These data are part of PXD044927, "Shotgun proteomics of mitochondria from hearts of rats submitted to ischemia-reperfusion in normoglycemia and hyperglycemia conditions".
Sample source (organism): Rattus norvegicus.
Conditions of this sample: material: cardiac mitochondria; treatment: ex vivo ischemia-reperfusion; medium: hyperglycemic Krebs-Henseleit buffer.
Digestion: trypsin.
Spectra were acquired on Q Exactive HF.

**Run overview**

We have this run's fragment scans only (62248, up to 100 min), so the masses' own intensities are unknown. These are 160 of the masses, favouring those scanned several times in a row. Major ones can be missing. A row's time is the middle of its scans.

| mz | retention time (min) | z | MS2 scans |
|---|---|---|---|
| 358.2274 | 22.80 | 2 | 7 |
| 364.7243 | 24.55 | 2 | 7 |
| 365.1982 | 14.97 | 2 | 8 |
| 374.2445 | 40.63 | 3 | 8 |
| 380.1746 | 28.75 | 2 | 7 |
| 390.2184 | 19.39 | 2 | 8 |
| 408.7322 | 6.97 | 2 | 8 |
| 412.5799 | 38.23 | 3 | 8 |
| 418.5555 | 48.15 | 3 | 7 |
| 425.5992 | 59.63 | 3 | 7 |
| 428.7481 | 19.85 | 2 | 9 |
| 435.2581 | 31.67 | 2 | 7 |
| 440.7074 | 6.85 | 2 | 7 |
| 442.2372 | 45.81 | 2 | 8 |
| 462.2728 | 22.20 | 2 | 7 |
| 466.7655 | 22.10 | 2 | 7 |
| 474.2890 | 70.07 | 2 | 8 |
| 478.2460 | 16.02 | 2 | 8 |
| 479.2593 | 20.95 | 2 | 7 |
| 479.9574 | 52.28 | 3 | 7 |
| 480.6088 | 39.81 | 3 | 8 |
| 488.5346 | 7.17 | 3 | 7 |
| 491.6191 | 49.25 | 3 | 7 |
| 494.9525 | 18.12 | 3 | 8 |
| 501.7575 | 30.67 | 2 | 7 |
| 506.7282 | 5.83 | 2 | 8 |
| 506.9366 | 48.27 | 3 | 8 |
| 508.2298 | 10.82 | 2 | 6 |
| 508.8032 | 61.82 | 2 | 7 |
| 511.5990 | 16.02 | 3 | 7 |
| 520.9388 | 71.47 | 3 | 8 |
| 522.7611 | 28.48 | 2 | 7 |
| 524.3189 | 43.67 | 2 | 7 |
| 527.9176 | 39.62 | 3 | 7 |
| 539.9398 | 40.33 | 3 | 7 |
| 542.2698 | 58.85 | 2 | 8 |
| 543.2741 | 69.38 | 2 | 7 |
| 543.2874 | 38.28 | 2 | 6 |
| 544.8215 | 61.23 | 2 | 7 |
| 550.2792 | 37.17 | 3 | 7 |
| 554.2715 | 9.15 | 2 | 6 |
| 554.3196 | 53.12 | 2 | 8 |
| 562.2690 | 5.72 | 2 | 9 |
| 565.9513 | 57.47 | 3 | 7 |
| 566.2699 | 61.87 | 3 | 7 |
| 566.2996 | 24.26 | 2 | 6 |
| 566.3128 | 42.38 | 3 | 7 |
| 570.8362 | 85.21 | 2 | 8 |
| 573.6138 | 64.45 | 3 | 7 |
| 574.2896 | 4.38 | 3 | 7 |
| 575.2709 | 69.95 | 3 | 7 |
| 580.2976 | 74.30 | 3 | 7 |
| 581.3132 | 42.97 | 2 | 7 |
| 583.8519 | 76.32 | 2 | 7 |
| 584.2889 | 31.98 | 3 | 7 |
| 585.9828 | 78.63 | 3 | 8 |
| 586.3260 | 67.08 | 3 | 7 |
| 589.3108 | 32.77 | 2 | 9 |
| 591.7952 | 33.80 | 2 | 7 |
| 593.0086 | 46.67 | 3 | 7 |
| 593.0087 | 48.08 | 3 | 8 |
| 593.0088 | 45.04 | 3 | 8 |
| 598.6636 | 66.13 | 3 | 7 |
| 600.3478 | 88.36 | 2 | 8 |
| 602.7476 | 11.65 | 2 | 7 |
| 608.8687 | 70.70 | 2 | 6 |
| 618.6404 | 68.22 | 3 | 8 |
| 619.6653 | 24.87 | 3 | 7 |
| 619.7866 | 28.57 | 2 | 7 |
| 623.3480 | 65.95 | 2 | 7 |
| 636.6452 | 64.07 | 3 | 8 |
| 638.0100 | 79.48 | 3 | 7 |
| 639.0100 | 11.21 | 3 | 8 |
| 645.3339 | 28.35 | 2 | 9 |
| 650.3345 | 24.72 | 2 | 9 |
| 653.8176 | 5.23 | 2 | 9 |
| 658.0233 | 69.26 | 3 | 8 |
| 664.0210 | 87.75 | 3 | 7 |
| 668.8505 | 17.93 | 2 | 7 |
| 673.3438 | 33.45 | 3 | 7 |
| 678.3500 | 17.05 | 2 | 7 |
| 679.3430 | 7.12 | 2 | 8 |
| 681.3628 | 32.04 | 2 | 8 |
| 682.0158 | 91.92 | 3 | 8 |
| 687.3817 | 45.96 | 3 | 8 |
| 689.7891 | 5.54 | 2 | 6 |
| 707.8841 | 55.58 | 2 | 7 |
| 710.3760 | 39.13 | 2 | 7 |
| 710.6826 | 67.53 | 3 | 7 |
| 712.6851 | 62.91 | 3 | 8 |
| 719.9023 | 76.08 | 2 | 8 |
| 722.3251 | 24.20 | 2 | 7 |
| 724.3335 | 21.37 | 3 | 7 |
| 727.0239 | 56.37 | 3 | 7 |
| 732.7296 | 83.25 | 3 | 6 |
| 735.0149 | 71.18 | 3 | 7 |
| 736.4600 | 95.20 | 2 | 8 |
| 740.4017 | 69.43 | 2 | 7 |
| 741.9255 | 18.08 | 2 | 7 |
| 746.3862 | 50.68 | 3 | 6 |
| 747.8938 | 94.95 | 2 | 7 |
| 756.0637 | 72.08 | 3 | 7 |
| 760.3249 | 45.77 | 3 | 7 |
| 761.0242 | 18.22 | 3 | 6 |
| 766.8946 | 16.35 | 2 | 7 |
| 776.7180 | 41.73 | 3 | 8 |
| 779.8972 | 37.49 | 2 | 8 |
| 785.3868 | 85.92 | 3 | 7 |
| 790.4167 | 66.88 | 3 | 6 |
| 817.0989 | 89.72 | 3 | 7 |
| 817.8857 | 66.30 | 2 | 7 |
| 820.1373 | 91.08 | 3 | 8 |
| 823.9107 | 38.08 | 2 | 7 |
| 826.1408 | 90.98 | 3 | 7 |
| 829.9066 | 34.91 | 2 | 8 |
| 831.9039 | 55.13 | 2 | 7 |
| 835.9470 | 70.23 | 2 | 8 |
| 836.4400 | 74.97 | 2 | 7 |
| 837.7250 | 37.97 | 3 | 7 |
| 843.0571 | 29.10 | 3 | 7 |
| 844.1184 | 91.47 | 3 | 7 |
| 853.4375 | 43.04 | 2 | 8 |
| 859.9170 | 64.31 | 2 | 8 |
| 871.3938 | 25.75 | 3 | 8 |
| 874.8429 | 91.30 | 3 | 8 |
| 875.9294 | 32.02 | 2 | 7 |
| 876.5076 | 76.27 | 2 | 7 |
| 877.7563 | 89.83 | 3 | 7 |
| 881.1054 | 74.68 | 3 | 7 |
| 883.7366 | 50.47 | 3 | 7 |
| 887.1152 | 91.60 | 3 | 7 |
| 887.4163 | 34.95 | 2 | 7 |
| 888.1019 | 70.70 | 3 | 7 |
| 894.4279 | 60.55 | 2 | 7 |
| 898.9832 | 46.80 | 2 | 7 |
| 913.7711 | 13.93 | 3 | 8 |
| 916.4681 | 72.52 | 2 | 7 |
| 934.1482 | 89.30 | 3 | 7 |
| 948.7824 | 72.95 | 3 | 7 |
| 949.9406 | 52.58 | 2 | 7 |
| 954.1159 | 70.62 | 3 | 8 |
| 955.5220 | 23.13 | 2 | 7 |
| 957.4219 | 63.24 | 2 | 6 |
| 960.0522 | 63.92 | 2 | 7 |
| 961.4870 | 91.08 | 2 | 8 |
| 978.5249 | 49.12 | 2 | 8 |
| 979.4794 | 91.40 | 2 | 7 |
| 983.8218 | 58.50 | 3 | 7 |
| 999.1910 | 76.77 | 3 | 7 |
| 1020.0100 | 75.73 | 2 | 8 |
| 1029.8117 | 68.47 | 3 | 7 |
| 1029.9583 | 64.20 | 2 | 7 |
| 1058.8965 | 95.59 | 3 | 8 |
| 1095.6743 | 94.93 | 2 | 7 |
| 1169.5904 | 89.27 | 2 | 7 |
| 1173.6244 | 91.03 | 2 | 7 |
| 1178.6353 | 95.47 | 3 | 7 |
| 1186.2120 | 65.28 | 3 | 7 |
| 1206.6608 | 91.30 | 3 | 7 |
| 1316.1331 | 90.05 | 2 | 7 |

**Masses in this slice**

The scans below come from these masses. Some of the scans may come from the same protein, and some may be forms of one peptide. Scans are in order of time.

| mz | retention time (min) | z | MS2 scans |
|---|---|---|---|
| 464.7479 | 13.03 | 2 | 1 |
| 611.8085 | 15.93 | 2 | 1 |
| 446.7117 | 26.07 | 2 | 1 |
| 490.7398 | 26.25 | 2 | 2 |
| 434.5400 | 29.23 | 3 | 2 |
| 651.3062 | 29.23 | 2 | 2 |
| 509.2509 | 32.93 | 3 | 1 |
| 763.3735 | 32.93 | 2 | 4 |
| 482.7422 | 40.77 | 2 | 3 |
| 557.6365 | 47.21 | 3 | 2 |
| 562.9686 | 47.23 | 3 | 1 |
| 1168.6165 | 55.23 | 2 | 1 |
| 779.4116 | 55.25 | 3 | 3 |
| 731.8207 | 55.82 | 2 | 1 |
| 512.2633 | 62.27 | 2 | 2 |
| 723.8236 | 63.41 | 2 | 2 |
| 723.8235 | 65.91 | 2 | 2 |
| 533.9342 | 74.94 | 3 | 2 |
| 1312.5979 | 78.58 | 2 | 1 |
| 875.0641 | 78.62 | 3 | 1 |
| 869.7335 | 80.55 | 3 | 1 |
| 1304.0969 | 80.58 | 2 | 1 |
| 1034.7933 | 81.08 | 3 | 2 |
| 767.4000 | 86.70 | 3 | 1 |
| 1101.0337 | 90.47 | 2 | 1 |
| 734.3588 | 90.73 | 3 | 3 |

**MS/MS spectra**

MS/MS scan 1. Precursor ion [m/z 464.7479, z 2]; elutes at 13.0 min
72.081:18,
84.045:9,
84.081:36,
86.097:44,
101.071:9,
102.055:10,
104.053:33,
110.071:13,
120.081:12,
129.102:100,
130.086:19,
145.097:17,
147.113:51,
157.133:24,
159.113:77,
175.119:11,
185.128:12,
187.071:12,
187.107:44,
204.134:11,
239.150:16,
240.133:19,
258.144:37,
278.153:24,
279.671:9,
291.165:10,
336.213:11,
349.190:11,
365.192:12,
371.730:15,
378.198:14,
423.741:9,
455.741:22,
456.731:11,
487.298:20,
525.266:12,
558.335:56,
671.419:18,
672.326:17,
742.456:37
Peak labels: 84.05 -> Imm-Q-17, 84.08 -> Imm-K-17, 101.07 -> a1, 120.08 -> Imm-F, 129.10 -> y1-18, 130.09 -> y1-17, 147.11 -> y1, 187.11 -> y2-17, 204.13 -> y2, 239.15 -> b2-18, 240.13 -> b2-17, 291.17 -> y3, 378.20 -> y4, 455.74 -> prec-18^2, 525.27 -> y5
Best candidate: QKFFSSGK - almost certain
Protein: Carnitine O-palmitoyltransferase 1, muscle isoform (Cpt1b, Q63704)

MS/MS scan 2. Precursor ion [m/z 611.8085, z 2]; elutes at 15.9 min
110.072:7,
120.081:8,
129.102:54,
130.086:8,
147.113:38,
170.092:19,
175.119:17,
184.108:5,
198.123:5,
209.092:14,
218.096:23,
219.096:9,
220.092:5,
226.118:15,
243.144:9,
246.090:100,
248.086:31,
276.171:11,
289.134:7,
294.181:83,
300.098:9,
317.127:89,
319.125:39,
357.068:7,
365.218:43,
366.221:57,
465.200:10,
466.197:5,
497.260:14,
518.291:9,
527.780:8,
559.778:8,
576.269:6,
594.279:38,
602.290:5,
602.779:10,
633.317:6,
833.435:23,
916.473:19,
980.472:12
Peak labels: 175.12 -> y1, 226.12 -> b2-17, 243.14 -> b2, 518.29 -> y4, 633.32 -> y5, 833.44 -> y7, 916.47 -> y8-64, 980.47 -> y8
Best candidate: NKM(+15.99)SLDTIER - highly likely
Protein: Carnitine O-palmitoyltransferase 1, muscle isoform (Cpt1b, Q63704)

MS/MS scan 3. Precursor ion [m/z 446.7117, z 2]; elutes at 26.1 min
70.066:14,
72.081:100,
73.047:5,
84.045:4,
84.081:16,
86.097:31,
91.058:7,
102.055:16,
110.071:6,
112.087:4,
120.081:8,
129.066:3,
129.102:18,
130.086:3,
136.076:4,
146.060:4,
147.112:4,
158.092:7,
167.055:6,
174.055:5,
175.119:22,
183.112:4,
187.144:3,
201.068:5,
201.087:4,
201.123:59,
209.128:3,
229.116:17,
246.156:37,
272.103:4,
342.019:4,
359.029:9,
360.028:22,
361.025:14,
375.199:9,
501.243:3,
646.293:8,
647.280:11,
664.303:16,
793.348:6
Peak labels: 72.08 -> Imm-V, 84.05 -> Imm-E-18, 102.06 -> Imm-E, 112.09 -> Imm-R-17, 158.09 -> y1-17, 175.12 -> y1, 201.09 -> int(AE), 201.12 -> a2, 229.12 -> b2, 246.16 -> y2, 375.20 -> y3, 646.29 -> y5-18, 664.30 -> y5, 793.35 -> y6
Best candidate: VEW(+31.99)AEAR - highly likely
Protein: Carnitine O-palmitoyltransferase 1, muscle isoform (Cpt1b, Q63704)

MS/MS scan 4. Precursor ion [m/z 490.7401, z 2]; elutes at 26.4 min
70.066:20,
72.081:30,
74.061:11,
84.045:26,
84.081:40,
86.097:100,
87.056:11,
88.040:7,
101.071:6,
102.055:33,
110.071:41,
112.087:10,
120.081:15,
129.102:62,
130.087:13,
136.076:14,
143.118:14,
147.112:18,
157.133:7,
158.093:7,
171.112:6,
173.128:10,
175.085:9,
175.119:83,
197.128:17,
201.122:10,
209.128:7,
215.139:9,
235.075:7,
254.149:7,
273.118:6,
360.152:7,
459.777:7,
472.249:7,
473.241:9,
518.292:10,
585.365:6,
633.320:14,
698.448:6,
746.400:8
Relative to scan 2, the neutral mass is about 242.14 Da lighter. Recurring here: scan 2's y1, y4 and y5.
Peak labels: 74.06 -> Imm-T, 84.05 -> Imm-E-18, 86.10 -> Imm-L/I, 88.04 -> Imm-D, 102.06 -> Imm-E, 112.09 -> Imm-R-17, 158.09 -> y1-17, 175.12 -> y1, 235.08 -> b2, 518.29 -> y4, 633.32 -> y5, 746.40 -> y6
Best candidate: M(+15.99)SLDTIER - almost certain
Protein: Carnitine O-palmitoyltransferase 1, muscle isoform (Cpt1b, Q63704)

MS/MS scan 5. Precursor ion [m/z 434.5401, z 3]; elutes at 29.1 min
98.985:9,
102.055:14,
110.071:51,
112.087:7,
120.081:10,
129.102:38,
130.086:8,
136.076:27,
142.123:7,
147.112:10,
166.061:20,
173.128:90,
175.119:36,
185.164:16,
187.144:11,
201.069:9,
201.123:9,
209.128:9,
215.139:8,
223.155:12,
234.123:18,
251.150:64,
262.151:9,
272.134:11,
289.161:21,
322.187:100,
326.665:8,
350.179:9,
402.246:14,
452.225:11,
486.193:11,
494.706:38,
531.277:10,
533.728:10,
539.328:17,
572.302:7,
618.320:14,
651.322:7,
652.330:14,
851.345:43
Peak labels: 110.07 -> Imm-H, 112.09 -> Imm-R-17, 136.08 -> Imm-Y, 173.13 -> a2, 175.12 -> y1, 201.12 -> b2, 223.16 -> int(LH-28), 251.15 -> int(LH), 272.13 -> y2-17, 289.16 -> y2, 452.23 -> y3, 486.19 -> y7-17^2, 494.71 -> y7^2, 851.35 -> y6
Best candidate: SLLHGNC(+125.05)YNR - almost certain
Protein: Carnitine O-palmitoyltransferase 1, muscle isoform (Cpt1b, Q63704)

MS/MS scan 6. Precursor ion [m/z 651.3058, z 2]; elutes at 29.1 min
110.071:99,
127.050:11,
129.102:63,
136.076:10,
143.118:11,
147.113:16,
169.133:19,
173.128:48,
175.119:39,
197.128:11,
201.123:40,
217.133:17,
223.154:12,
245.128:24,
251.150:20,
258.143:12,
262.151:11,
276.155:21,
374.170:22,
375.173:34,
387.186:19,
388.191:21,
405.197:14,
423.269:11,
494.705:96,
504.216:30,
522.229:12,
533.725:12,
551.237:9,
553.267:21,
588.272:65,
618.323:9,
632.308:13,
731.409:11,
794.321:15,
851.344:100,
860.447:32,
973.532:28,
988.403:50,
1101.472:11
Same neutral mass as scan 5, at another charge and at about the same time. The peaks in common include scan 5's b2, y1, y6 and y7^2.
Peak labels: 110.07 -> Imm-H, 136.08 -> Imm-Y, 173.13 -> a2, 175.12 -> y1, 201.12 -> b2, 223.15 -> int(LH-28), 251.15 -> int(LH), 494.71 -> y7^2, 794.32 -> y5, 851.34 -> y6, 988.40 -> y7
Best candidate: SLLHGNC(+125.05)YNR - almost certain
Protein: Carnitine O-palmitoyltransferase 1, muscle isoform (Cpt1b, Q63704)

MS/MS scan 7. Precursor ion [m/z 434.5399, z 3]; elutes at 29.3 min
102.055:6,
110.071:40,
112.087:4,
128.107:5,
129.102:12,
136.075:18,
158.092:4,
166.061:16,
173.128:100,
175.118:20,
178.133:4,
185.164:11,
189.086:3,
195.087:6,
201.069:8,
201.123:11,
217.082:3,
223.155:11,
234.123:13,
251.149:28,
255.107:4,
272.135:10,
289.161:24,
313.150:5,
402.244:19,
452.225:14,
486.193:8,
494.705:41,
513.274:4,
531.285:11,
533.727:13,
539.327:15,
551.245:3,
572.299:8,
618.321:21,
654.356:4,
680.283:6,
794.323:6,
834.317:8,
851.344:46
Same precursor as scan 5 and at about the same time. Recurring here: scan 5's b2, y1, y2, y3, y6 and y7^2.
Peak labels: 110.07 -> Imm-H, 112.09 -> Imm-R-17, 136.08 -> Imm-Y, 158.09 -> y1-17, 173.13 -> a2, 175.12 -> y1, 195.09 -> int(HG), 201.12 -> b2, 223.16 -> int(LH-28), 251.15 -> int(LH), 272.14 -> y2-17, 289.16 -> y2, 452.23 -> y3, 486.19 -> y7-17^2, 494.71 -> y7^2, 551.25 -> y8^2, 680.28 -> y4, 794.32 -> y5, 834.32 -> y6-17, 851.34 -> y6
Best candidate: SLLHGNC(+125.05)YNR - almost certain
Protein: Carnitine O-palmitoyltransferase 1, muscle isoform (Cpt1b, Q63704)

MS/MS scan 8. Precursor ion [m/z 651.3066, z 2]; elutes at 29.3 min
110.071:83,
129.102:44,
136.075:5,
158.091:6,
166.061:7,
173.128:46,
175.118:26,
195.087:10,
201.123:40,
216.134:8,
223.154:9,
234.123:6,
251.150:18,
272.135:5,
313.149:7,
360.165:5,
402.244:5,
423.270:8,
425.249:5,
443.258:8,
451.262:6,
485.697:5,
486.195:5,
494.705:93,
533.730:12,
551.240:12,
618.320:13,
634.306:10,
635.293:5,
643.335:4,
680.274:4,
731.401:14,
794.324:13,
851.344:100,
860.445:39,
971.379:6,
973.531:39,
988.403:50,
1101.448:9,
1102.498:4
The same neutral mass as scan 5, at another charge and at about the same time. Shared peaks include scan 5's b2, y1, y6 and y7^2.
Peak labels: 110.07 -> Imm-H, 136.08 -> Imm-Y, 158.09 -> y1-17, 173.13 -> a2, 175.12 -> y1, 195.09 -> int(HG), 201.12 -> b2, 223.15 -> int(LH-28), 251.15 -> int(LH), 272.14 -> y2-17, 423.27 -> a4, 451.26 -> b4, 486.20 -> y7-17^2, 494.71 -> y7^2, 680.27 -> y4, 794.32 -> y5, 851.34 -> y6, 971.38 -> y7-17, 988.40 -> y7
Best candidate: SLLHGNC(+125.05)YNR - almost certain
Protein: Carnitine O-palmitoyltransferase 1, muscle isoform (Cpt1b, Q63704)

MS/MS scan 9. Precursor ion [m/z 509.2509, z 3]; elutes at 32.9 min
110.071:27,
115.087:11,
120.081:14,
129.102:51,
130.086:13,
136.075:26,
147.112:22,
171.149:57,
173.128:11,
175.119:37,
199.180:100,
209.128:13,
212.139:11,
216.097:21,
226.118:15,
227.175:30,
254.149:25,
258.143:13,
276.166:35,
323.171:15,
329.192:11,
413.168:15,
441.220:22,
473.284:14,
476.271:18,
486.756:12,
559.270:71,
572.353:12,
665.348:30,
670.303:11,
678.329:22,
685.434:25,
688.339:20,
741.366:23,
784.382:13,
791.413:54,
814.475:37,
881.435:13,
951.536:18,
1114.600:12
Peak labels: 129.10 -> y1-18, 130.09 -> y1-17, 147.11 -> y1, 199.18 -> a2, 227.18 -> b2, 258.14 -> y2-18, 323.17 -> int(PPQ), 413.17 -> int(PGEE), 441.22 -> y8^2, 559.27 -> y5, 670.30 -> y6-17, 784.38 -> y7, 881.44 -> y8
Best candidate: ILDDTSPPQPGEEK - highly likely
Protein: Carnitine O-palmitoyltransferase 1, muscle isoform (Cpt1b, Q63704)
Further peaks fit a co-eluting peptide: VVSQYHELVVQAR/3 at m/z 509.95, with 175.12 -> y1, 473.28 -> y4, 572.35 -> y5, 685.43 -> y6, 814.48 -> y7, 951.54 -> y8, 1114.60 -> y9

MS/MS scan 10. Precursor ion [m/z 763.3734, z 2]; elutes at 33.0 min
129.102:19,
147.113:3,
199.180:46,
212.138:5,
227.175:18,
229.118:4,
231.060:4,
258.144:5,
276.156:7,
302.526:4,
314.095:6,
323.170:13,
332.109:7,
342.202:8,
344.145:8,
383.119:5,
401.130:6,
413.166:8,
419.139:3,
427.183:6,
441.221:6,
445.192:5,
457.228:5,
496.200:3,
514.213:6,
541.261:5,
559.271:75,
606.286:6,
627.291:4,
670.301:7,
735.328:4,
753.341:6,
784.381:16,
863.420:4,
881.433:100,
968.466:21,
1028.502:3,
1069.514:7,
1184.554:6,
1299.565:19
Same neutral mass as scan 9, at another charge and at about the same time. Recurring here: that scan's b2, y1, y5, y7, y8 and y8^2.
Peak labels: 129.10 -> y1-18, 147.11 -> y1, 199.18 -> a2, 227.18 -> b2, 229.12 -> int(LD), 231.06 -> int(DD), 258.14 -> y2-18, 276.16 -> y2, 314.10 -> int(DDT-18), 323.17 -> int(PPQ), 332.11 -> int(DDT), 342.20 -> b3, 344.15 -> int(LDD), 413.17 -> int(PGEE), 419.14 -> int(DDTS), 441.22 -> y8^2, 445.19 -> y4-17, 457.23 -> b4, 541.26 -> y5-18, 559.27 -> y5, 606.29 -> int(PPQPGE), 627.29 -> b6-18, 670.30 -> y6-17, 784.38 -> y7, 863.42 -> y8-18, 881.43 -> y8, 968.47 -> y9, 1069.51 -> y10, 1299.57 -> y12
Best candidate: ILDDTSPPQPGEEK - almost certain
Protein: Carnitine O-palmitoyltransferase 1, muscle isoform (Cpt1b, Q63704)

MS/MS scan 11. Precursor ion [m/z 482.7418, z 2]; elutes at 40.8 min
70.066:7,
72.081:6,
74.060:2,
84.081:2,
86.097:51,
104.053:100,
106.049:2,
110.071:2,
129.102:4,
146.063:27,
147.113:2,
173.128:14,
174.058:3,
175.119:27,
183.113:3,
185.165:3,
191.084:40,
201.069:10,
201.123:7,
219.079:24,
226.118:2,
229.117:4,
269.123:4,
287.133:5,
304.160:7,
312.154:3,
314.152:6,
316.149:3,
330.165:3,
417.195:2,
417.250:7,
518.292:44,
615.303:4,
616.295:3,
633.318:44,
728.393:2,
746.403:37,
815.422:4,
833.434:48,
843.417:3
Relative to scan 4, this peptide measures about 16.00 Da lighter. The peaks in common include scan 4's y1, y4, y5 and y6. Shifted by that mass: scan 4's b2 to 219.08.
Peak labels: 74.06 -> Imm-T, 86.10 -> Imm-L/I, 104.05 -> Imm-M, 173.13 -> int(SL-28), 175.12 -> y1, 183.11 -> int(SL-18), 191.08 -> a2, 201.07 -> b2-18, 201.12 -> int(SL), 219.08 -> b2, 229.12 -> int(LD), 287.13 -> y2-17, 304.16 -> y2, 312.15 -> int(LDT-18), 314.15 -> b3-18, 316.15 -> int(SLD), 330.17 -> int(LDT), 417.20 -> int(SLDT), 518.29 -> y4, 615.30 -> y5-18, 616.30 -> y5-17, 633.32 -> y5, 728.39 -> y6-18, 746.40 -> y6, 815.42 -> y7-18, 833.43 -> y7
Best candidate: MSLDTIER - almost certain
Protein: Carnitine O-palmitoyltransferase 1, muscle isoform (Cpt1b, Q63704)

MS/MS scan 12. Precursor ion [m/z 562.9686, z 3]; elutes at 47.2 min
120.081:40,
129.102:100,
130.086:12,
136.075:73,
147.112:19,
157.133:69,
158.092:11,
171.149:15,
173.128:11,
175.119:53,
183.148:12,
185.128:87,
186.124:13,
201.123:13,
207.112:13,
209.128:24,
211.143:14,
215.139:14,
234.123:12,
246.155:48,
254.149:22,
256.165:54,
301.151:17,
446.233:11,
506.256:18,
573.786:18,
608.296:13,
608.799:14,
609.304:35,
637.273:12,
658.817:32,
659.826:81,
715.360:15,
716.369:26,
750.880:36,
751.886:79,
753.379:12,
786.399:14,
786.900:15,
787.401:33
Peak labels: 157.13 -> a2, 158.09 -> y1-17, 175.12 -> y1, 185.13 -> b2, 215.14 -> int(LT), 246.16 -> y2, 256.17 -> b3, 446.23 -> y4, 573.79 -> y10^2, 609.30 -> y11^2, 659.83 -> y12^2, 716.37 -> y13^2, 751.89 -> y14^2, 787.40 -> y15^2
Best candidate: LAALTAGGRVEW(+15.99)AEAR - more likely than not
Protein: Carnitine O-palmitoyltransferase 1, muscle isoform (Cpt1b, Q63704), if the peptide is right

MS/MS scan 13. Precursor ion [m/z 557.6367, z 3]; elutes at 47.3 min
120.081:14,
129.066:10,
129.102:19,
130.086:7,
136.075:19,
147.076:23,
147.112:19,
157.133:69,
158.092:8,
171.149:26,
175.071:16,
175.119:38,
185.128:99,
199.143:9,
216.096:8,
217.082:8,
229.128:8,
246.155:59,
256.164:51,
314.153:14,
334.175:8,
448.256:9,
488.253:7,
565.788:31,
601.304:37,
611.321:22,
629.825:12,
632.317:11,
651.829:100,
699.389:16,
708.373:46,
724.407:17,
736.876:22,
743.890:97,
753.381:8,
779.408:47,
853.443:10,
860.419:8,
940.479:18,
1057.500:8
Peak labels: 129.07 -> int(AG), 157.13 -> a2, 158.09 -> y1-17, 175.12 -> y1, 185.13 -> b2, 229.13 -> y2-17, 246.16 -> y2, 256.16 -> b3, 565.79 -> y10^2, 601.30 -> y11^2, 632.32 -> y5, 651.83 -> y12^2, 708.37 -> y13^2, 743.89 -> y14^2, 779.41 -> y15^2, 860.42 -> y7
Best candidate: LAALTAGGRVEWAEAR - almost certain
Protein: Carnitine O-palmitoyltransferase 1, muscle isoform (Cpt1b, Q63704)

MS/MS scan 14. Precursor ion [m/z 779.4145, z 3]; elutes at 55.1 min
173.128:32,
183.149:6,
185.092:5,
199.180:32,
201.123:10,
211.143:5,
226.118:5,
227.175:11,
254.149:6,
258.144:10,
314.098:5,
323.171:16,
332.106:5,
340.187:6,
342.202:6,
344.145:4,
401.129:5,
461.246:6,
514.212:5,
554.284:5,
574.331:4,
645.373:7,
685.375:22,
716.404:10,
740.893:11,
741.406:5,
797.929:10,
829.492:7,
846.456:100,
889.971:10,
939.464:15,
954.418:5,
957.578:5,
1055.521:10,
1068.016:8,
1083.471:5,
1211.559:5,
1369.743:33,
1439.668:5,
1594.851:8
Relative to scan 10, this peptide measures about 810.49 Da heavier. Shared peaks include that scan's b2 and b3. Shifted by that mass, divided by the ion's charge: that scan's y5 to 1369.74 (y14 here), y7 to 1594.85 (y16 here), y8^2 to 846.46 (y17^2 here).
Peak labels: 185.09 -> int(SP), 199.18 -> a2, 226.12 -> int(PQ), 227.18 -> b2, 258.14 -> int(EK), 314.10 -> int(DDT-18), 323.17 -> int(PPQ), 332.11 -> int(DDT), 342.20 -> b3, 344.15 -> int(LDD), 461.25 -> y5, 574.33 -> y6, 645.37 -> y7, 685.38 -> y14^2, 716.40 -> y8, 740.89 -> y15-17^2, 797.93 -> y16^2, 829.49 -> y9, 846.46 -> y17^2, 889.97 -> y18^2, 957.58 -> y10, 1055.52 -> y21^2, 1369.74 -> y14, 1594.85 -> y16
Best candidate: ILDDTSPPQPGEEKLAALTAGGR - highly likely
Protein: Carnitine O-palmitoyltransferase 1, muscle isoform (Cpt1b, Q63704)

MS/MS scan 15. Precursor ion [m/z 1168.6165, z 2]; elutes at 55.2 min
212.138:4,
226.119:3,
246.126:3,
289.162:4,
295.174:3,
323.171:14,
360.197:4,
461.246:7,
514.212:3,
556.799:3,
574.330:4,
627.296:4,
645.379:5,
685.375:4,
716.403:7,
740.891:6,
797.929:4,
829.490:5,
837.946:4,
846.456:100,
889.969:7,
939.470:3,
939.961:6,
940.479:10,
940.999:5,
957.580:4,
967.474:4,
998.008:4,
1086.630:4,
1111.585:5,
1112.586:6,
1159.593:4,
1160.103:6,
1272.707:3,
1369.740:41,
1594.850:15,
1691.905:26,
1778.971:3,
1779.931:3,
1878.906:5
The same neutral mass as scan 14, in a different charge state and at about the same time. Recurring here: scan 14's y9, y10, y14, y14^2, y16, y16^2, y17^2 and y18^2.
Peak labels: 226.12 -> int(PQ), 289.16 -> y3, 323.17 -> int(PPQ), 360.20 -> y4, 461.25 -> y5, 574.33 -> y6, 627.30 -> b6-18, 685.38 -> y14^2, 716.40 -> y8, 740.89 -> y15-17^2, 797.93 -> y16^2, 829.49 -> y9, 837.95 -> y17-17^2, 846.46 -> y17^2, 889.97 -> y18^2, 939.47 -> a9, 957.58 -> y10, 967.47 -> b9, 998.01 -> y20^2, 1086.63 -> y11, 1159.59 -> prec-18^2, 1160.10 -> prec-17^2, 1272.71 -> y13, 1369.74 -> y14, 1594.85 -> y16, 1691.91 -> y17
Best candidate: ILDDTSPPQPGEEKLAALTAGGR - highly likely
Protein: Carnitine O-palmitoyltransferase 1, muscle isoform (Cpt1b, Q63704)

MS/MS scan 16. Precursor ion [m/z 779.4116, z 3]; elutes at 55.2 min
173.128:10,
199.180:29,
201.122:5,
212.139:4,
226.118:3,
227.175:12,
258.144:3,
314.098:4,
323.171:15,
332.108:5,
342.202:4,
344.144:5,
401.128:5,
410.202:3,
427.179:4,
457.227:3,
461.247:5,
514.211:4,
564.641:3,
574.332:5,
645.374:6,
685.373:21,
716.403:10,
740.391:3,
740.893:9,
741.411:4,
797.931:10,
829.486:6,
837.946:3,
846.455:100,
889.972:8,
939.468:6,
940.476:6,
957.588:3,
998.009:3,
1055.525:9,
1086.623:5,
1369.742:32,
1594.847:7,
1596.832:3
Same neutral mass as scan 15, at another charge and at about the same time. The peaks in common include scan 15's y11, y14, y14^2, y16, y16^2, y17^2, y18^2 and y20^2.
Peak labels: 199.18 -> a2, 226.12 -> int(PQ), 227.18 -> b2, 258.14 -> int(EK), 314.10 -> int(DDT-18), 323.17 -> int(PPQ), 332.11 -> int(DDT), 342.20 -> b3, 344.14 -> int(LDD), 410.20 -> int(SPPQ), 457.23 -> b4, 461.25 -> y5, 574.33 -> y6, 645.37 -> y7, 685.37 -> y14^2, 716.40 -> y8, 740.39 -> y15-18^2, 740.89 -> y15-17^2, 797.93 -> y16^2, 829.49 -> y9, 837.95 -> y17-17^2, 846.46 -> y17^2, 889.97 -> y18^2, 957.59 -> y10, 998.01 -> y20^2, 1055.53 -> y21^2, 1086.62 -> y11, 1369.74 -> y14, 1594.85 -> y16
Best candidate: ILDDTSPPQPGEEKLAALTAGGR - almost certain
Protein: Carnitine O-palmitoyltransferase 1, muscle isoform (Cpt1b, Q63704)

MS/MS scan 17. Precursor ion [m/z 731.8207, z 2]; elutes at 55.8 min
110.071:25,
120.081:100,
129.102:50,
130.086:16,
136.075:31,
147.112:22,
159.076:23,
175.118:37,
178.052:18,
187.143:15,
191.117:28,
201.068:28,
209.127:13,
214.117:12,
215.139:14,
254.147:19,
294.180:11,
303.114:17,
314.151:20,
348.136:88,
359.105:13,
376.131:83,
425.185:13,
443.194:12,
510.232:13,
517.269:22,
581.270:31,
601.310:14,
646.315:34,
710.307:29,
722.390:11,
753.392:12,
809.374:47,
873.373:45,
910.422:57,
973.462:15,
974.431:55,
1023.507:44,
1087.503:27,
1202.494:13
Peak labels: 120.08 -> Imm-F, 136.08 -> Imm-Y, 159.08 -> int(AS), 175.12 -> y1, 187.14 -> int(LT-28), 215.14 -> int(LT), 348.14 -> a2, 376.13 -> b2, 425.19 -> int(C(+125.05)LT-18), 443.19 -> int(C(+125.05)LT), 510.23 -> y4, 517.27 -> y5-64, 581.27 -> y5, 646.32 -> y6-64, 710.31 -> y6, 809.37 -> y7-64, 873.37 -> y7, 910.42 -> y8-64, 1023.51 -> y9-64, 1087.50 -> y9
Best candidate: FC(+125.05)LTYEASM(+15.99)TR - almost certain
Protein: Carnitine O-palmitoyltransferase 1, muscle isoform (Cpt1b, Q63704) (or a close relative)

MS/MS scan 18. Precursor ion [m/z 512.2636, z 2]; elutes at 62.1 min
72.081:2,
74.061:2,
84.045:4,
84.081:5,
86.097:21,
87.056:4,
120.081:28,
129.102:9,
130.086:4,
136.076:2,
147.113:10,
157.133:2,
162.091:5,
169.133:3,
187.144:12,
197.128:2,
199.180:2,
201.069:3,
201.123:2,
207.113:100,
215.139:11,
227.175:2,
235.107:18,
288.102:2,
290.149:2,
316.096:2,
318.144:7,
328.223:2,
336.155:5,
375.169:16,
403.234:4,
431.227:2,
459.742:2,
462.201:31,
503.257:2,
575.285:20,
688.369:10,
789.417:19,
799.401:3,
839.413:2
Peak labels: 74.06 -> Imm-T, 84.08 -> Imm-K-17, 86.10 -> Imm-L/I, 120.08 -> Imm-F, 129.10 -> y1-18, 130.09 -> y1-17, 147.11 -> y1, 187.14 -> int(TL-28), 197.13 -> int(TL-18), 199.18 -> int(LI-28), 201.12 -> int(IS), 207.11 -> a2, 215.14 -> int(TL), 227.18 -> int(LI), 235.11 -> b2, 288.10 -> int(SC(+125.05)-28), 316.10 -> int(SC(+125.05)), 318.14 -> b3-18, 328.22 -> int(TLI), 336.16 -> b3, 375.17 -> y2, 431.23 -> b4-18, 459.74 -> y7-18^2, 462.20 -> y3, 503.26 -> prec-18^2, 575.29 -> y4, 688.37 -> y5, 789.42 -> y6
Best candidate: SFTLISC(+125.05)K - almost certain
Protein: Carnitine O-palmitoyltransferase 1, muscle isoform (Cpt1b, Q63704)

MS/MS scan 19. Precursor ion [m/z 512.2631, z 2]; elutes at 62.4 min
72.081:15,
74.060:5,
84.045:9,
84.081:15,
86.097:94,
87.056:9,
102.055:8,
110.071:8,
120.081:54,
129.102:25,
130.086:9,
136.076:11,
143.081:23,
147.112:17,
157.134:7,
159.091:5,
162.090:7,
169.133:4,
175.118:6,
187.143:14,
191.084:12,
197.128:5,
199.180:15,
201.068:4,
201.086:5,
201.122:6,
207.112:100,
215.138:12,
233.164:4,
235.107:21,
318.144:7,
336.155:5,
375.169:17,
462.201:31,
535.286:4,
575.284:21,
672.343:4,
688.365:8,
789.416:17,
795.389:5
The same precursor as scan 18 and at about the same time. The peaks in common include scan 18's b2, b3, y1, y2, y3, y4, y5 and y6.
Peak labels: 74.06 -> Imm-T, 84.08 -> Imm-K-17, 86.10 -> Imm-L/I, 120.08 -> Imm-F, 129.10 -> y1-18, 130.09 -> y1-17, 147.11 -> y1, 187.14 -> int(TL-28), 197.13 -> int(TL-18), 201.12 -> int(IS), 207.11 -> a2, 215.14 -> int(TL), 235.11 -> b2, 318.14 -> b3-18, 336.16 -> b3, 375.17 -> y2, 462.20 -> y3, 575.28 -> y4, 688.37 -> y5, 789.42 -> y6
Best candidate: SFTLISC(+125.05)K - almost certain
Protein: Carnitine O-palmitoyltransferase 1, muscle isoform (Cpt1b, Q63704)

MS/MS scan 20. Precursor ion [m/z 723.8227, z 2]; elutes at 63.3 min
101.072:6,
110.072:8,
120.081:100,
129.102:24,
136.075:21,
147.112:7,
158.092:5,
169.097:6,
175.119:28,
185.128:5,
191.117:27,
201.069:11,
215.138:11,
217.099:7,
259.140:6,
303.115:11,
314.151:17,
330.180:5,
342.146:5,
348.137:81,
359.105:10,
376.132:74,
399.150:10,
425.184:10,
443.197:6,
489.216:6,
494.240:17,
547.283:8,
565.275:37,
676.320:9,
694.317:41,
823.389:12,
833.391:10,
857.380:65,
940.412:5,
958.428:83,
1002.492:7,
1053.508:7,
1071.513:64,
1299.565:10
Against scan 17, this peptide measures about 16.00 Da lighter. The peaks in common include that scan's b2 and y1. Moved by the same mass: that scan's y4 to 494.24, y5 to 565.28, y6 to 694.32, y7 to 857.38, y9 to 1071.51.
Peak labels: 120.08 -> Imm-F, 136.08 -> Imm-Y, 158.09 -> y1-17, 175.12 -> y1, 215.14 -> int(LT), 259.14 -> y2-17, 314.15 -> int(C(+125.05)L-28), 342.15 -> int(C(+125.05)L), 348.14 -> a2, 376.13 -> b2, 425.18 -> int(C(+125.05)LT-18), 443.20 -> int(C(+125.05)LT), 489.22 -> b3, 494.24 -> y4, 565.28 -> y5, 694.32 -> y6, 857.38 -> y7, 940.41 -> y8-18, 958.43 -> y8, 1053.51 -> y9-18, 1071.51 -> y9, 1299.57 -> y10
Best candidate: FC(+125.05)LTYEASMTR - almost certain
Protein: Carnitine O-palmitoyltransferase 1, muscle isoform (Cpt1b, Q63704) (or a close relative)

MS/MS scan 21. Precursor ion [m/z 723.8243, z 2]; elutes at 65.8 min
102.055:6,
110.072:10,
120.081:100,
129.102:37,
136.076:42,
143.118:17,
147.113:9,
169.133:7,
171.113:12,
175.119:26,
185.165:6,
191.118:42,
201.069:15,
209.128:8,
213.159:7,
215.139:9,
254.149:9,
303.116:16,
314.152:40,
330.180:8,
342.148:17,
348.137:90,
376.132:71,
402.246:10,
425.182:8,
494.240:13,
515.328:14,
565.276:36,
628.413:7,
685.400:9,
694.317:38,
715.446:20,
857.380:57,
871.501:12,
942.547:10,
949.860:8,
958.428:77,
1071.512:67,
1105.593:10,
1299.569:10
Same precursor as scan 20, but 2 min later. Shared peaks include that scan's y1, y4, y5, y6, y7, y8, y9 and y10.
Peak labels: 102.06 -> Imm-E, 120.08 -> Imm-F, 136.08 -> Imm-Y, 175.12 -> y1, 215.14 -> int(LT), 314.15 -> int(C(+125.05)L-28), 342.15 -> int(C(+125.05)L), 348.14 -> a2, 376.13 -> b2, 494.24 -> y4, 565.28 -> y5, 694.32 -> y6, 857.38 -> y7, 958.43 -> y8, 1071.51 -> y9, 1299.57 -> y10
Best candidate: FC(+125.05)LTYEASMTR - almost certain
Protein: Carnitine O-palmitoyltransferase 1, muscle isoform (Cpt1b, Q63704) (or a close relative)

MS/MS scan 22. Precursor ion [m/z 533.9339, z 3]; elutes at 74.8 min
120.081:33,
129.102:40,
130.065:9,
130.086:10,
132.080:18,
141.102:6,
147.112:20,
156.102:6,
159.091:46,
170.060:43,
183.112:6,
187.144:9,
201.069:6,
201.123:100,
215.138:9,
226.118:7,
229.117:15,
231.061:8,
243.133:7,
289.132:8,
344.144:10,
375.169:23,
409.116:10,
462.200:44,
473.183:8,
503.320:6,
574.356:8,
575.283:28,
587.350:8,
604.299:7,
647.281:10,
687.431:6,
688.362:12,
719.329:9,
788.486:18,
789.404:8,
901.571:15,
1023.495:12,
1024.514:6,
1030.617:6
Against scan 18, the neutral mass is about 576.27 Da heavier. The peaks in common include scan 18's y1, y2, y3, y4, y5 and y6.
Peak labels: 120.08 -> Imm-F, 129.10 -> y1-18, 130.09 -> y1-17, 147.11 -> y1, 159.09 -> Imm-W, 375.17 -> y2, 462.20 -> y3, 575.28 -> y4, 604.30 -> b10-18^2, 647.28 -> b5-17, 688.36 -> y5, 789.40 -> y6
Best candidate: WFDKSFTLISC(+125.05)K - almost certain
Protein: Carnitine O-palmitoyltransferase 1, muscle isoform (Cpt1b, Q63704)
Further peaks fit a co-eluting peptide: DIDDLELTLAKVEK/3 at m/z 534.63, with 229.12 -> b2, 344.14 -> b3, 503.32 -> y4, 574.36 -> y5, 788.49 -> y7, 901.57 -> y8, 1030.62 -> y9

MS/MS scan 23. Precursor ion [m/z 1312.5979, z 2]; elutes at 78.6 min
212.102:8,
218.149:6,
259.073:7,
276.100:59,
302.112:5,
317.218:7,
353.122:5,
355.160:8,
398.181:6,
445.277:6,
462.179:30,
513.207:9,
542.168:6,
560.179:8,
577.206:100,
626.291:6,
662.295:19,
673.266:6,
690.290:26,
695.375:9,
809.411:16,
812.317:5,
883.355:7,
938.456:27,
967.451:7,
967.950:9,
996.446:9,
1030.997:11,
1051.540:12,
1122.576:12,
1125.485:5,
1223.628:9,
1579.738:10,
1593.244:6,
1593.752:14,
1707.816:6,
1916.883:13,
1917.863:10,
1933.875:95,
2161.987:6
Peak labels: 212.10 -> b2-64, 218.15 -> y2, 259.07 -> b2-17, 276.10 -> b2, 302.11 -> int(WD), 317.22 -> y3, 355.16 -> int(PEQ), 398.18 -> b3-64, 445.28 -> y4, 462.18 -> b3, 513.21 -> b4-64, 560.18 -> b4-17, 577.21 -> b4, 626.29 -> b5-64, 662.30 -> a5, 673.27 -> b5-17, 690.29 -> b5, 695.38 -> y6, 809.41 -> y7, 812.32 -> int(PEQC(+125.05)QT), 938.46 -> y8, 967.45 -> y16^2, 967.95 -> y16^2 isotope, 1051.54 -> y9, 1122.58 -> y10, 1223.63 -> y11, 1579.74 -> y13, 1916.88 -> y16-17, 1933.88 -> y16, 2161.99 -> y18
Best candidate: M(+15.99)QWDIPEQC(+125.05)QTAIENSYQVAK picked at isotope +1 - almost certain
Protein: Carnitine O-palmitoyltransferase 1, muscle isoform (Cpt1b, Q63704)

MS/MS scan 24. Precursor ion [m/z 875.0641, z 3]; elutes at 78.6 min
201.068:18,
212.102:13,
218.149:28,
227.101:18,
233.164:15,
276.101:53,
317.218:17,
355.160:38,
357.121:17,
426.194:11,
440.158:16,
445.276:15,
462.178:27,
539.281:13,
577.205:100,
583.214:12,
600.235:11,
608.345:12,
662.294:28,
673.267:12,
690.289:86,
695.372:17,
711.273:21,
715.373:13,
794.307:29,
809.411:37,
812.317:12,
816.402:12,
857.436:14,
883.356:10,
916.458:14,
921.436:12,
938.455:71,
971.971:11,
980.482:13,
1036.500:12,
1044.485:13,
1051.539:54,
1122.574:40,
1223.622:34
Peak labels: 212.10 -> b2-64, 218.15 -> y2, 227.10 -> int(PE), 276.10 -> b2, 317.22 -> y3, 355.16 -> int(PEQ), 357.12 -> int(QC(+125.05)), 445.28 -> y4, 462.18 -> b3, 577.21 -> b4, 583.21 -> int(PEQC(+125.05)), 662.29 -> a5, 673.27 -> b5-17, 690.29 -> b5, 695.37 -> y6, 711.27 -> int(PEQC(+125.05)Q), 809.41 -> y7, 812.32 -> int(PEQC(+125.05)QT), 921.44 -> y8-17, 938.46 -> y8, 1051.54 -> y9, 1122.57 -> y10, 1223.62 -> y11
Best candidate: M(+15.99)QWDIPEQC(+125.05)QTAIENSYQVAK - almost certain
Protein: Carnitine O-palmitoyltransferase 1, muscle isoform (Cpt1b, Q63704)

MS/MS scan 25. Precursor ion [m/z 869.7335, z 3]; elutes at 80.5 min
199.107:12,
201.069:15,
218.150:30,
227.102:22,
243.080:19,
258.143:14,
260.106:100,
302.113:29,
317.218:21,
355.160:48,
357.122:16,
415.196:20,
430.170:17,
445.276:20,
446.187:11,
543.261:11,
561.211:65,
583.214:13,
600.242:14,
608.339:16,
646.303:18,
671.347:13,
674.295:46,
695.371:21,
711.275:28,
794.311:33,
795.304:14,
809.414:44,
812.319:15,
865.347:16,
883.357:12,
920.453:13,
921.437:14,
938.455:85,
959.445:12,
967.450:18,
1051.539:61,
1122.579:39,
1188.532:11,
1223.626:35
Against scan 24, the neutral mass is about 15.99 Da lighter. Shared peaks include that scan's y3, y4, y6, y7, y8, y9, y10 and y11. Shifted by that mass: scan 24's b2 to 260.11, b3 to 446.19, b4 to 561.21, b5 to 674.30.
Peak labels: 199.11 -> int(PE-28), 218.15 -> y2, 227.10 -> int(PE), 243.08 -> b2-17, 260.11 -> b2, 302.11 -> int(WD), 317.22 -> y3, 355.16 -> int(PEQ), 357.12 -> int(QC(+125.05)), 415.20 -> int(WDI), 430.17 -> int(QWD), 445.28 -> y4, 446.19 -> b3, 561.21 -> b4, 583.21 -> int(PEQC(+125.05)), 608.34 -> y5, 646.30 -> a5, 674.30 -> b5, 695.37 -> y6, 711.28 -> int(PEQC(+125.05)Q), 809.41 -> y7, 812.32 -> int(PEQC(+125.05)QT), 883.36 -> b7-17, 920.45 -> y8-18, 921.44 -> y8-17, 938.46 -> y8, 967.45 -> y16^2, 1051.54 -> y9, 1122.58 -> y10, 1223.63 -> y11
Best candidate: MQWDIPEQC(+125.05)QTAIENSYQVAK - almost certain
Protein: Carnitine O-palmitoyltransferase 1, muscle isoform (Cpt1b, Q63704)

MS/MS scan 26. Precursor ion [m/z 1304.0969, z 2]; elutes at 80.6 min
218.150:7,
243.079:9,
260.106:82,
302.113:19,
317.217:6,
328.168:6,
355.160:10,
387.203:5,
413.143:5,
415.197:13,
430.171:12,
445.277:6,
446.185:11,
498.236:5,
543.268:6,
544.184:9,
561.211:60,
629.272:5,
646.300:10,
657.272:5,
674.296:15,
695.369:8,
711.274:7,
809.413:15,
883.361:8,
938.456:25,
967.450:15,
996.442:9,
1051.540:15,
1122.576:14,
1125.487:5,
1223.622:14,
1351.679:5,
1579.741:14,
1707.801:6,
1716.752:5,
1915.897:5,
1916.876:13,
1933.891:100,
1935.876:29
The same neutral mass as scan 25, in a different charge state and at about the same time. Shared peaks include that scan's y4, y6, y7, y8, y9, y10, y11 and y16^2.
Peak labels: 218.15 -> y2, 243.08 -> b2-17, 260.11 -> b2, 302.11 -> int(WD), 317.22 -> y3, 355.16 -> int(PEQ), 415.20 -> int(WDI), 430.17 -> int(QWD), 445.28 -> y4, 446.19 -> b3, 544.18 -> b4-17, 561.21 -> b4, 646.30 -> a5, 657.27 -> b5-17, 674.30 -> b5, 695.37 -> y6, 711.27 -> int(PEQC(+125.05)Q), 809.41 -> y7, 883.36 -> b7-17, 938.46 -> y8, 967.45 -> y16^2, 1051.54 -> y9, 1122.58 -> y10, 1223.62 -> y11, 1351.68 -> y12, 1579.74 -> y13, 1707.80 -> y14, 1915.90 -> y16-18, 1916.88 -> y16-17, 1933.89 -> y16
Best candidate: MQWDIPEQC(+125.05)QTAIENSYQVAK - almost certain
Protein: Carnitine O-palmitoyltransferase 1, muscle isoform (Cpt1b, Q63704)

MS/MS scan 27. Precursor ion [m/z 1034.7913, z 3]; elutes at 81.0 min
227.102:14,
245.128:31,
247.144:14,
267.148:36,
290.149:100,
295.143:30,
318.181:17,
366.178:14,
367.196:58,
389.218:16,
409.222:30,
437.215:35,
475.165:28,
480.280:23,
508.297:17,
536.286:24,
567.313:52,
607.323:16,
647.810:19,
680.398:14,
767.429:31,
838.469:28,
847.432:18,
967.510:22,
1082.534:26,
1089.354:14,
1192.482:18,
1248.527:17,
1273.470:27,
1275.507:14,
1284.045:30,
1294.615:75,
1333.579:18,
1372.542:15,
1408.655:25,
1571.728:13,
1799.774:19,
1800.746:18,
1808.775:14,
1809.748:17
Peak labels: 247.14 -> int(FV), 267.15 -> int(FF-28), 290.15 -> b3, 295.14 -> int(FF), 318.18 -> int(FVA), 366.18 -> int(AFF), 367.20 -> y3, 409.22 -> a4, 437.22 -> b4, 480.28 -> y4, 536.29 -> b5, 567.31 -> y5, 607.32 -> b6, 647.81 -> y12^2, 680.40 -> y6, 767.43 -> y7, 838.47 -> y8, 967.51 -> y9, 1082.53 -> y10, 1248.53 -> y21^2, 1284.05 -> y22^2, 1294.62 -> y12, 1333.58 -> y23^2, 1408.66 -> y13, 1571.73 -> y14, 1799.77 -> y15
Best candidate: AAFFVALDEDSHC(+125.05)YNPDDEASLSLYGK - almost certain
Protein: Carnitine O-palmitoyltransferase 1, muscle isoform (Cpt1b, Q63704)

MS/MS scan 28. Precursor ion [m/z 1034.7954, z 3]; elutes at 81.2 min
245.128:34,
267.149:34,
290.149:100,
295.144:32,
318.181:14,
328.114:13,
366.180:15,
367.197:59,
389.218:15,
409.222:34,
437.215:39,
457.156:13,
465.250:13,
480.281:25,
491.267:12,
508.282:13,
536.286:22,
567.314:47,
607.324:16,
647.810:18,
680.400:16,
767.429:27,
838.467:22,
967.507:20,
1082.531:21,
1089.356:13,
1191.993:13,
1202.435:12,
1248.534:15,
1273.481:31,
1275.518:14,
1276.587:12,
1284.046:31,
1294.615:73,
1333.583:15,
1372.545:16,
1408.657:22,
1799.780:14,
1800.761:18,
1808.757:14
Same precursor as scan 27 and at about the same time. Shared peaks include scan 27's y10, y12, y12^2, y13, y15, y21^2, y22^2 and y23^2.
Peak labels: 267.15 -> int(FF-28), 290.15 -> b3, 295.14 -> int(FF), 318.18 -> int(FVA), 328.11 -> int(PDD), 366.18 -> int(AFF), 367.20 -> y3, 409.22 -> a4, 437.22 -> b4, 457.16 -> int(PDDE), 465.25 -> int(AFFV), 480.28 -> y4, 536.29 -> b5, 567.31 -> y5, 607.32 -> b6, 647.81 -> y12^2, 680.40 -> y6, 767.43 -> y7, 838.47 -> y8, 967.51 -> y9, 1082.53 -> y10, 1191.99 -> y20^2, 1248.53 -> y21^2, 1284.05 -> y22^2, 1294.62 -> y12, 1333.58 -> y23^2, 1408.66 -> y13, 1799.78 -> y15, 1808.76 -> b15
Best candidate: AAFFVALDEDSHC(+125.05)YNPDDEASLSLYGK - almost certain
Protein: Carnitine O-palmitoyltransferase 1, muscle isoform (Cpt1b, Q63704)

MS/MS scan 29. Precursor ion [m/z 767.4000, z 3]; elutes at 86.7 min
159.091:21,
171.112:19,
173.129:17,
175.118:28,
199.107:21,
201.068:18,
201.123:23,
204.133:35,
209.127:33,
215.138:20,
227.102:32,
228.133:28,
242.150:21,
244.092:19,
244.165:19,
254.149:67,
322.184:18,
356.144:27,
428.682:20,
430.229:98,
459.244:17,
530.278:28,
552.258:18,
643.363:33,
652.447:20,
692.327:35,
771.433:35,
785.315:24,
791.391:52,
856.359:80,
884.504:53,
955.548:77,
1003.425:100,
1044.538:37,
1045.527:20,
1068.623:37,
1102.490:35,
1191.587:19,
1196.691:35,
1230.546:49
Peak labels: 175.12 -> y1, 201.07 -> a1, 228.13 -> int(VQ), 242.15 -> int(QI), 322.18 -> y2, 428.68 -> b7^2, 459.24 -> y3, 530.28 -> y4, 643.36 -> y5, 785.32 -> b6, 856.36 -> b7, 884.50 -> y7, 955.55 -> y8, 1003.43 -> b8, 1068.62 -> y9, 1102.49 -> b9, 1196.69 -> y10, 1230.55 -> b10
Best candidate: C(+125.05)RTSPDAFVQIALQLAHFR picked at isotope +2 - almost certain
Protein: Carnitine O-palmitoyltransferase 1, muscle isoform (Cpt1b, Q63704)

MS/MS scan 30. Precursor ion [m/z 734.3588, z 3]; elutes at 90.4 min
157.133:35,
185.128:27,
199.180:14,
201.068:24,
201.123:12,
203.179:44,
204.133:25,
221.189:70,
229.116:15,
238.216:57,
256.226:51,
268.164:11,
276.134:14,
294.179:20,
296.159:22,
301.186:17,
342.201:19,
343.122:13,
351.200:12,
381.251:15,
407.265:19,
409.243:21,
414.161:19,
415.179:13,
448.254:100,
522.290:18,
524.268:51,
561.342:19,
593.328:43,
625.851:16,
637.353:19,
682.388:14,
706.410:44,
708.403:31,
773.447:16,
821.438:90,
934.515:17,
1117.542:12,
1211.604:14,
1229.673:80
Peak labels: 157.13 -> a2, 185.13 -> b2, 204.13 -> y2, 342.20 -> int(VEL), 351.20 -> y3, 415.18 -> int(LADD), 448.25 -> y4, 561.34 -> y5, 708.40 -> y6, 1211.60 -> y9
Best candidate: ALADDVELYC(+125.05)FQFLPFGK - highly likely
Protein: Carnitine O-palmitoyltransferase 1, muscle isoform (Cpt1b, Q63704)

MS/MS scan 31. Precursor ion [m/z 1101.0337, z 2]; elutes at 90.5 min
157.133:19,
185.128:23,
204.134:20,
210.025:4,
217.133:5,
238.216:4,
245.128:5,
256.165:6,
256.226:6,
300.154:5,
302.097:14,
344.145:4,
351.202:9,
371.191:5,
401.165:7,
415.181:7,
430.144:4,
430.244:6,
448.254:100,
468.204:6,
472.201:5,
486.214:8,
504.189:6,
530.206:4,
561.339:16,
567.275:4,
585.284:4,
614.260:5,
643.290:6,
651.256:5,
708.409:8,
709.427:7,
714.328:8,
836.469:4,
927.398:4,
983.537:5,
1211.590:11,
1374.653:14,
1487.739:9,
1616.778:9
Same neutral mass as scan 30, at another charge and at about the same time. The peaks in common include that scan's b2, y2, y3, y4, y5, y6 and y9.
Peak labels: 157.13 -> a2, 185.13 -> b2, 204.13 -> y2, 217.13 -> int(PF-28), 245.13 -> int(PF), 256.17 -> b3, 300.15 -> int(LAD), 302.10 -> int(ADD), 344.15 -> int(DVE), 351.20 -> y3, 371.19 -> b4, 401.17 -> int(ADDV), 415.18 -> int(LADD), 430.24 -> y4-18, 448.25 -> y4, 468.20 -> b5-18, 486.21 -> b5, 504.19 -> int(C(+125.05)FQ), 561.34 -> y5, 567.28 -> b6-18, 585.28 -> b6, 651.26 -> int(C(+125.05)FQF), 708.41 -> y6, 714.33 -> b7, 836.47 -> y7, 983.54 -> y8, 1211.59 -> y9, 1374.65 -> y10, 1487.74 -> y11, 1616.78 -> y12
Best candidate: ALADDVELYC(+125.05)FQFLPFGK - almost certain
Protein: Carnitine O-palmitoyltransferase 1, muscle isoform (Cpt1b, Q63704)

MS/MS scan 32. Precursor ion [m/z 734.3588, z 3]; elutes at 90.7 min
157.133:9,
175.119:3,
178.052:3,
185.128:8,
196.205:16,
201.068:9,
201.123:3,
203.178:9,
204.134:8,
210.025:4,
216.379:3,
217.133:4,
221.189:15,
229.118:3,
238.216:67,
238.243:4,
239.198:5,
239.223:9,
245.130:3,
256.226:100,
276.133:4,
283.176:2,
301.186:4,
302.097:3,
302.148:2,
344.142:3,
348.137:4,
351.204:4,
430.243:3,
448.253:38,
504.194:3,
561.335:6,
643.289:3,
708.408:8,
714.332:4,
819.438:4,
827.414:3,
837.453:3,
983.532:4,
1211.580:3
The same precursor as scan 30 and at about the same time. The peaks in common include scan 30's b2, y2, y3, y4, y5, y6 and y9.
Peak labels: 157.13 -> a2, 185.13 -> b2, 204.13 -> y2, 302.10 -> int(ADD), 302.15 -> int(PFG), 344.14 -> int(DVE), 351.20 -> y3, 430.24 -> y4-18, 448.25 -> y4, 504.19 -> int(C(+125.05)FQ), 561.34 -> y5, 708.41 -> y6, 714.33 -> b7, 819.44 -> y7-17, 827.41 -> b8, 983.53 -> y8, 1211.58 -> y9
Best candidate: ALADDVELYC(+125.05)FQFLPFGK - almost certain
Protein: Carnitine O-palmitoyltransferase 1, muscle isoform (Cpt1b, Q63704)

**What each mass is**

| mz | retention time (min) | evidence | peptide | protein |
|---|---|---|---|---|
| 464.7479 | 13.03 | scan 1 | QKFFSSGK | Cpt1b |
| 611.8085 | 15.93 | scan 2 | NKM(+15.99)SLDTIER | Cpt1b |
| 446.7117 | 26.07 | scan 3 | VEW(+31.99)AEAR | Cpt1b |
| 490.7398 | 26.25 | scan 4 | M(+15.99)SLDTIER | Cpt1b |
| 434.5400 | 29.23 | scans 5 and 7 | SLLHGNC(+125.05)YNR | Cpt1b |
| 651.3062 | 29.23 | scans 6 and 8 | SLLHGNC(+125.05)YNR | Cpt1b |
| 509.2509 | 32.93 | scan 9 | ILDDTSPPQPGEEK | Cpt1b |
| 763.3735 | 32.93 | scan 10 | ILDDTSPPQPGEEK | Cpt1b |
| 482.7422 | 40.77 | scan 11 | MSLDTIER | Cpt1b |
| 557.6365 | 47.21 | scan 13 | LAALTAGGRVEWAEAR | Cpt1b |
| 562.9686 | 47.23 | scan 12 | LAALTAGGRVEW(+15.99)AEAR (uncertain) | Cpt1b, if the peptide is right |
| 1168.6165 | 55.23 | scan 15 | ILDDTSPPQPGEEKLAALTAGGR | Cpt1b |
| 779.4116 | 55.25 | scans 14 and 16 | ILDDTSPPQPGEEKLAALTAGGR | Cpt1b |
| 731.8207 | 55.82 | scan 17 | FC(+125.05)LTYEASM(+15.99)TR | Cpt1b (or a close relative) |
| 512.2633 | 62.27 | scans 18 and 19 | SFTLISC(+125.05)K | Cpt1b |
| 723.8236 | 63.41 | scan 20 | FC(+125.05)LTYEASMTR | Cpt1b (or a close relative) |
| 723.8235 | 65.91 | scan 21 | FC(+125.05)LTYEASMTR | Cpt1b (or a close relative) |
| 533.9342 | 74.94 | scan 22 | WFDKSFTLISC(+125.05)K | Cpt1b |
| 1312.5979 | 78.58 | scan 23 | M(+15.99)QWDIPEQC(+125.05)QTAIENSYQVAK picked at isotope +1 | Cpt1b |
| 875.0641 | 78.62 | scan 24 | M(+15.99)QWDIPEQC(+125.05)QTAIENSYQVAK | Cpt1b |
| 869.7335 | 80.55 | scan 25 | MQWDIPEQC(+125.05)QTAIENSYQVAK | Cpt1b |
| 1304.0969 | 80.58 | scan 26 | MQWDIPEQC(+125.05)QTAIENSYQVAK | Cpt1b |
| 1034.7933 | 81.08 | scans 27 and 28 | AAFFVALDEDSHC(+125.05)YNPDDEASLSLYGK | Cpt1b |
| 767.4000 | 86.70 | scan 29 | C(+125.05)RTSPDAFVQIALQLAHFR picked at isotope +2 | Cpt1b |
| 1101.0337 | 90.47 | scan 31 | ALADDVELYC(+125.05)FQFLPFGK | Cpt1b |
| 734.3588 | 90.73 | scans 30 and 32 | ALADDVELYC(+125.05)FQFLPFGK | Cpt1b |

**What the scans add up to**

- Scans 1, 2, 3, 4, 5, 6, 7, 8, 9, 10, 11, 13, 14, 15, 16, 17, 18, 19, 20, 21, 22, 23, 24, 25, 26, 27, 28, 29, 30, 31 and 32: 15 peptides of Carnitine O-palmitoyltransferase 1, muscle isoform (Cpt1b, Q63704). These scans cover residues 367-463, 518-556, 562-580 and 585-595 of its 772 residues. 1 of the peptides could also come from a close relative. Scan 12 may belong here too.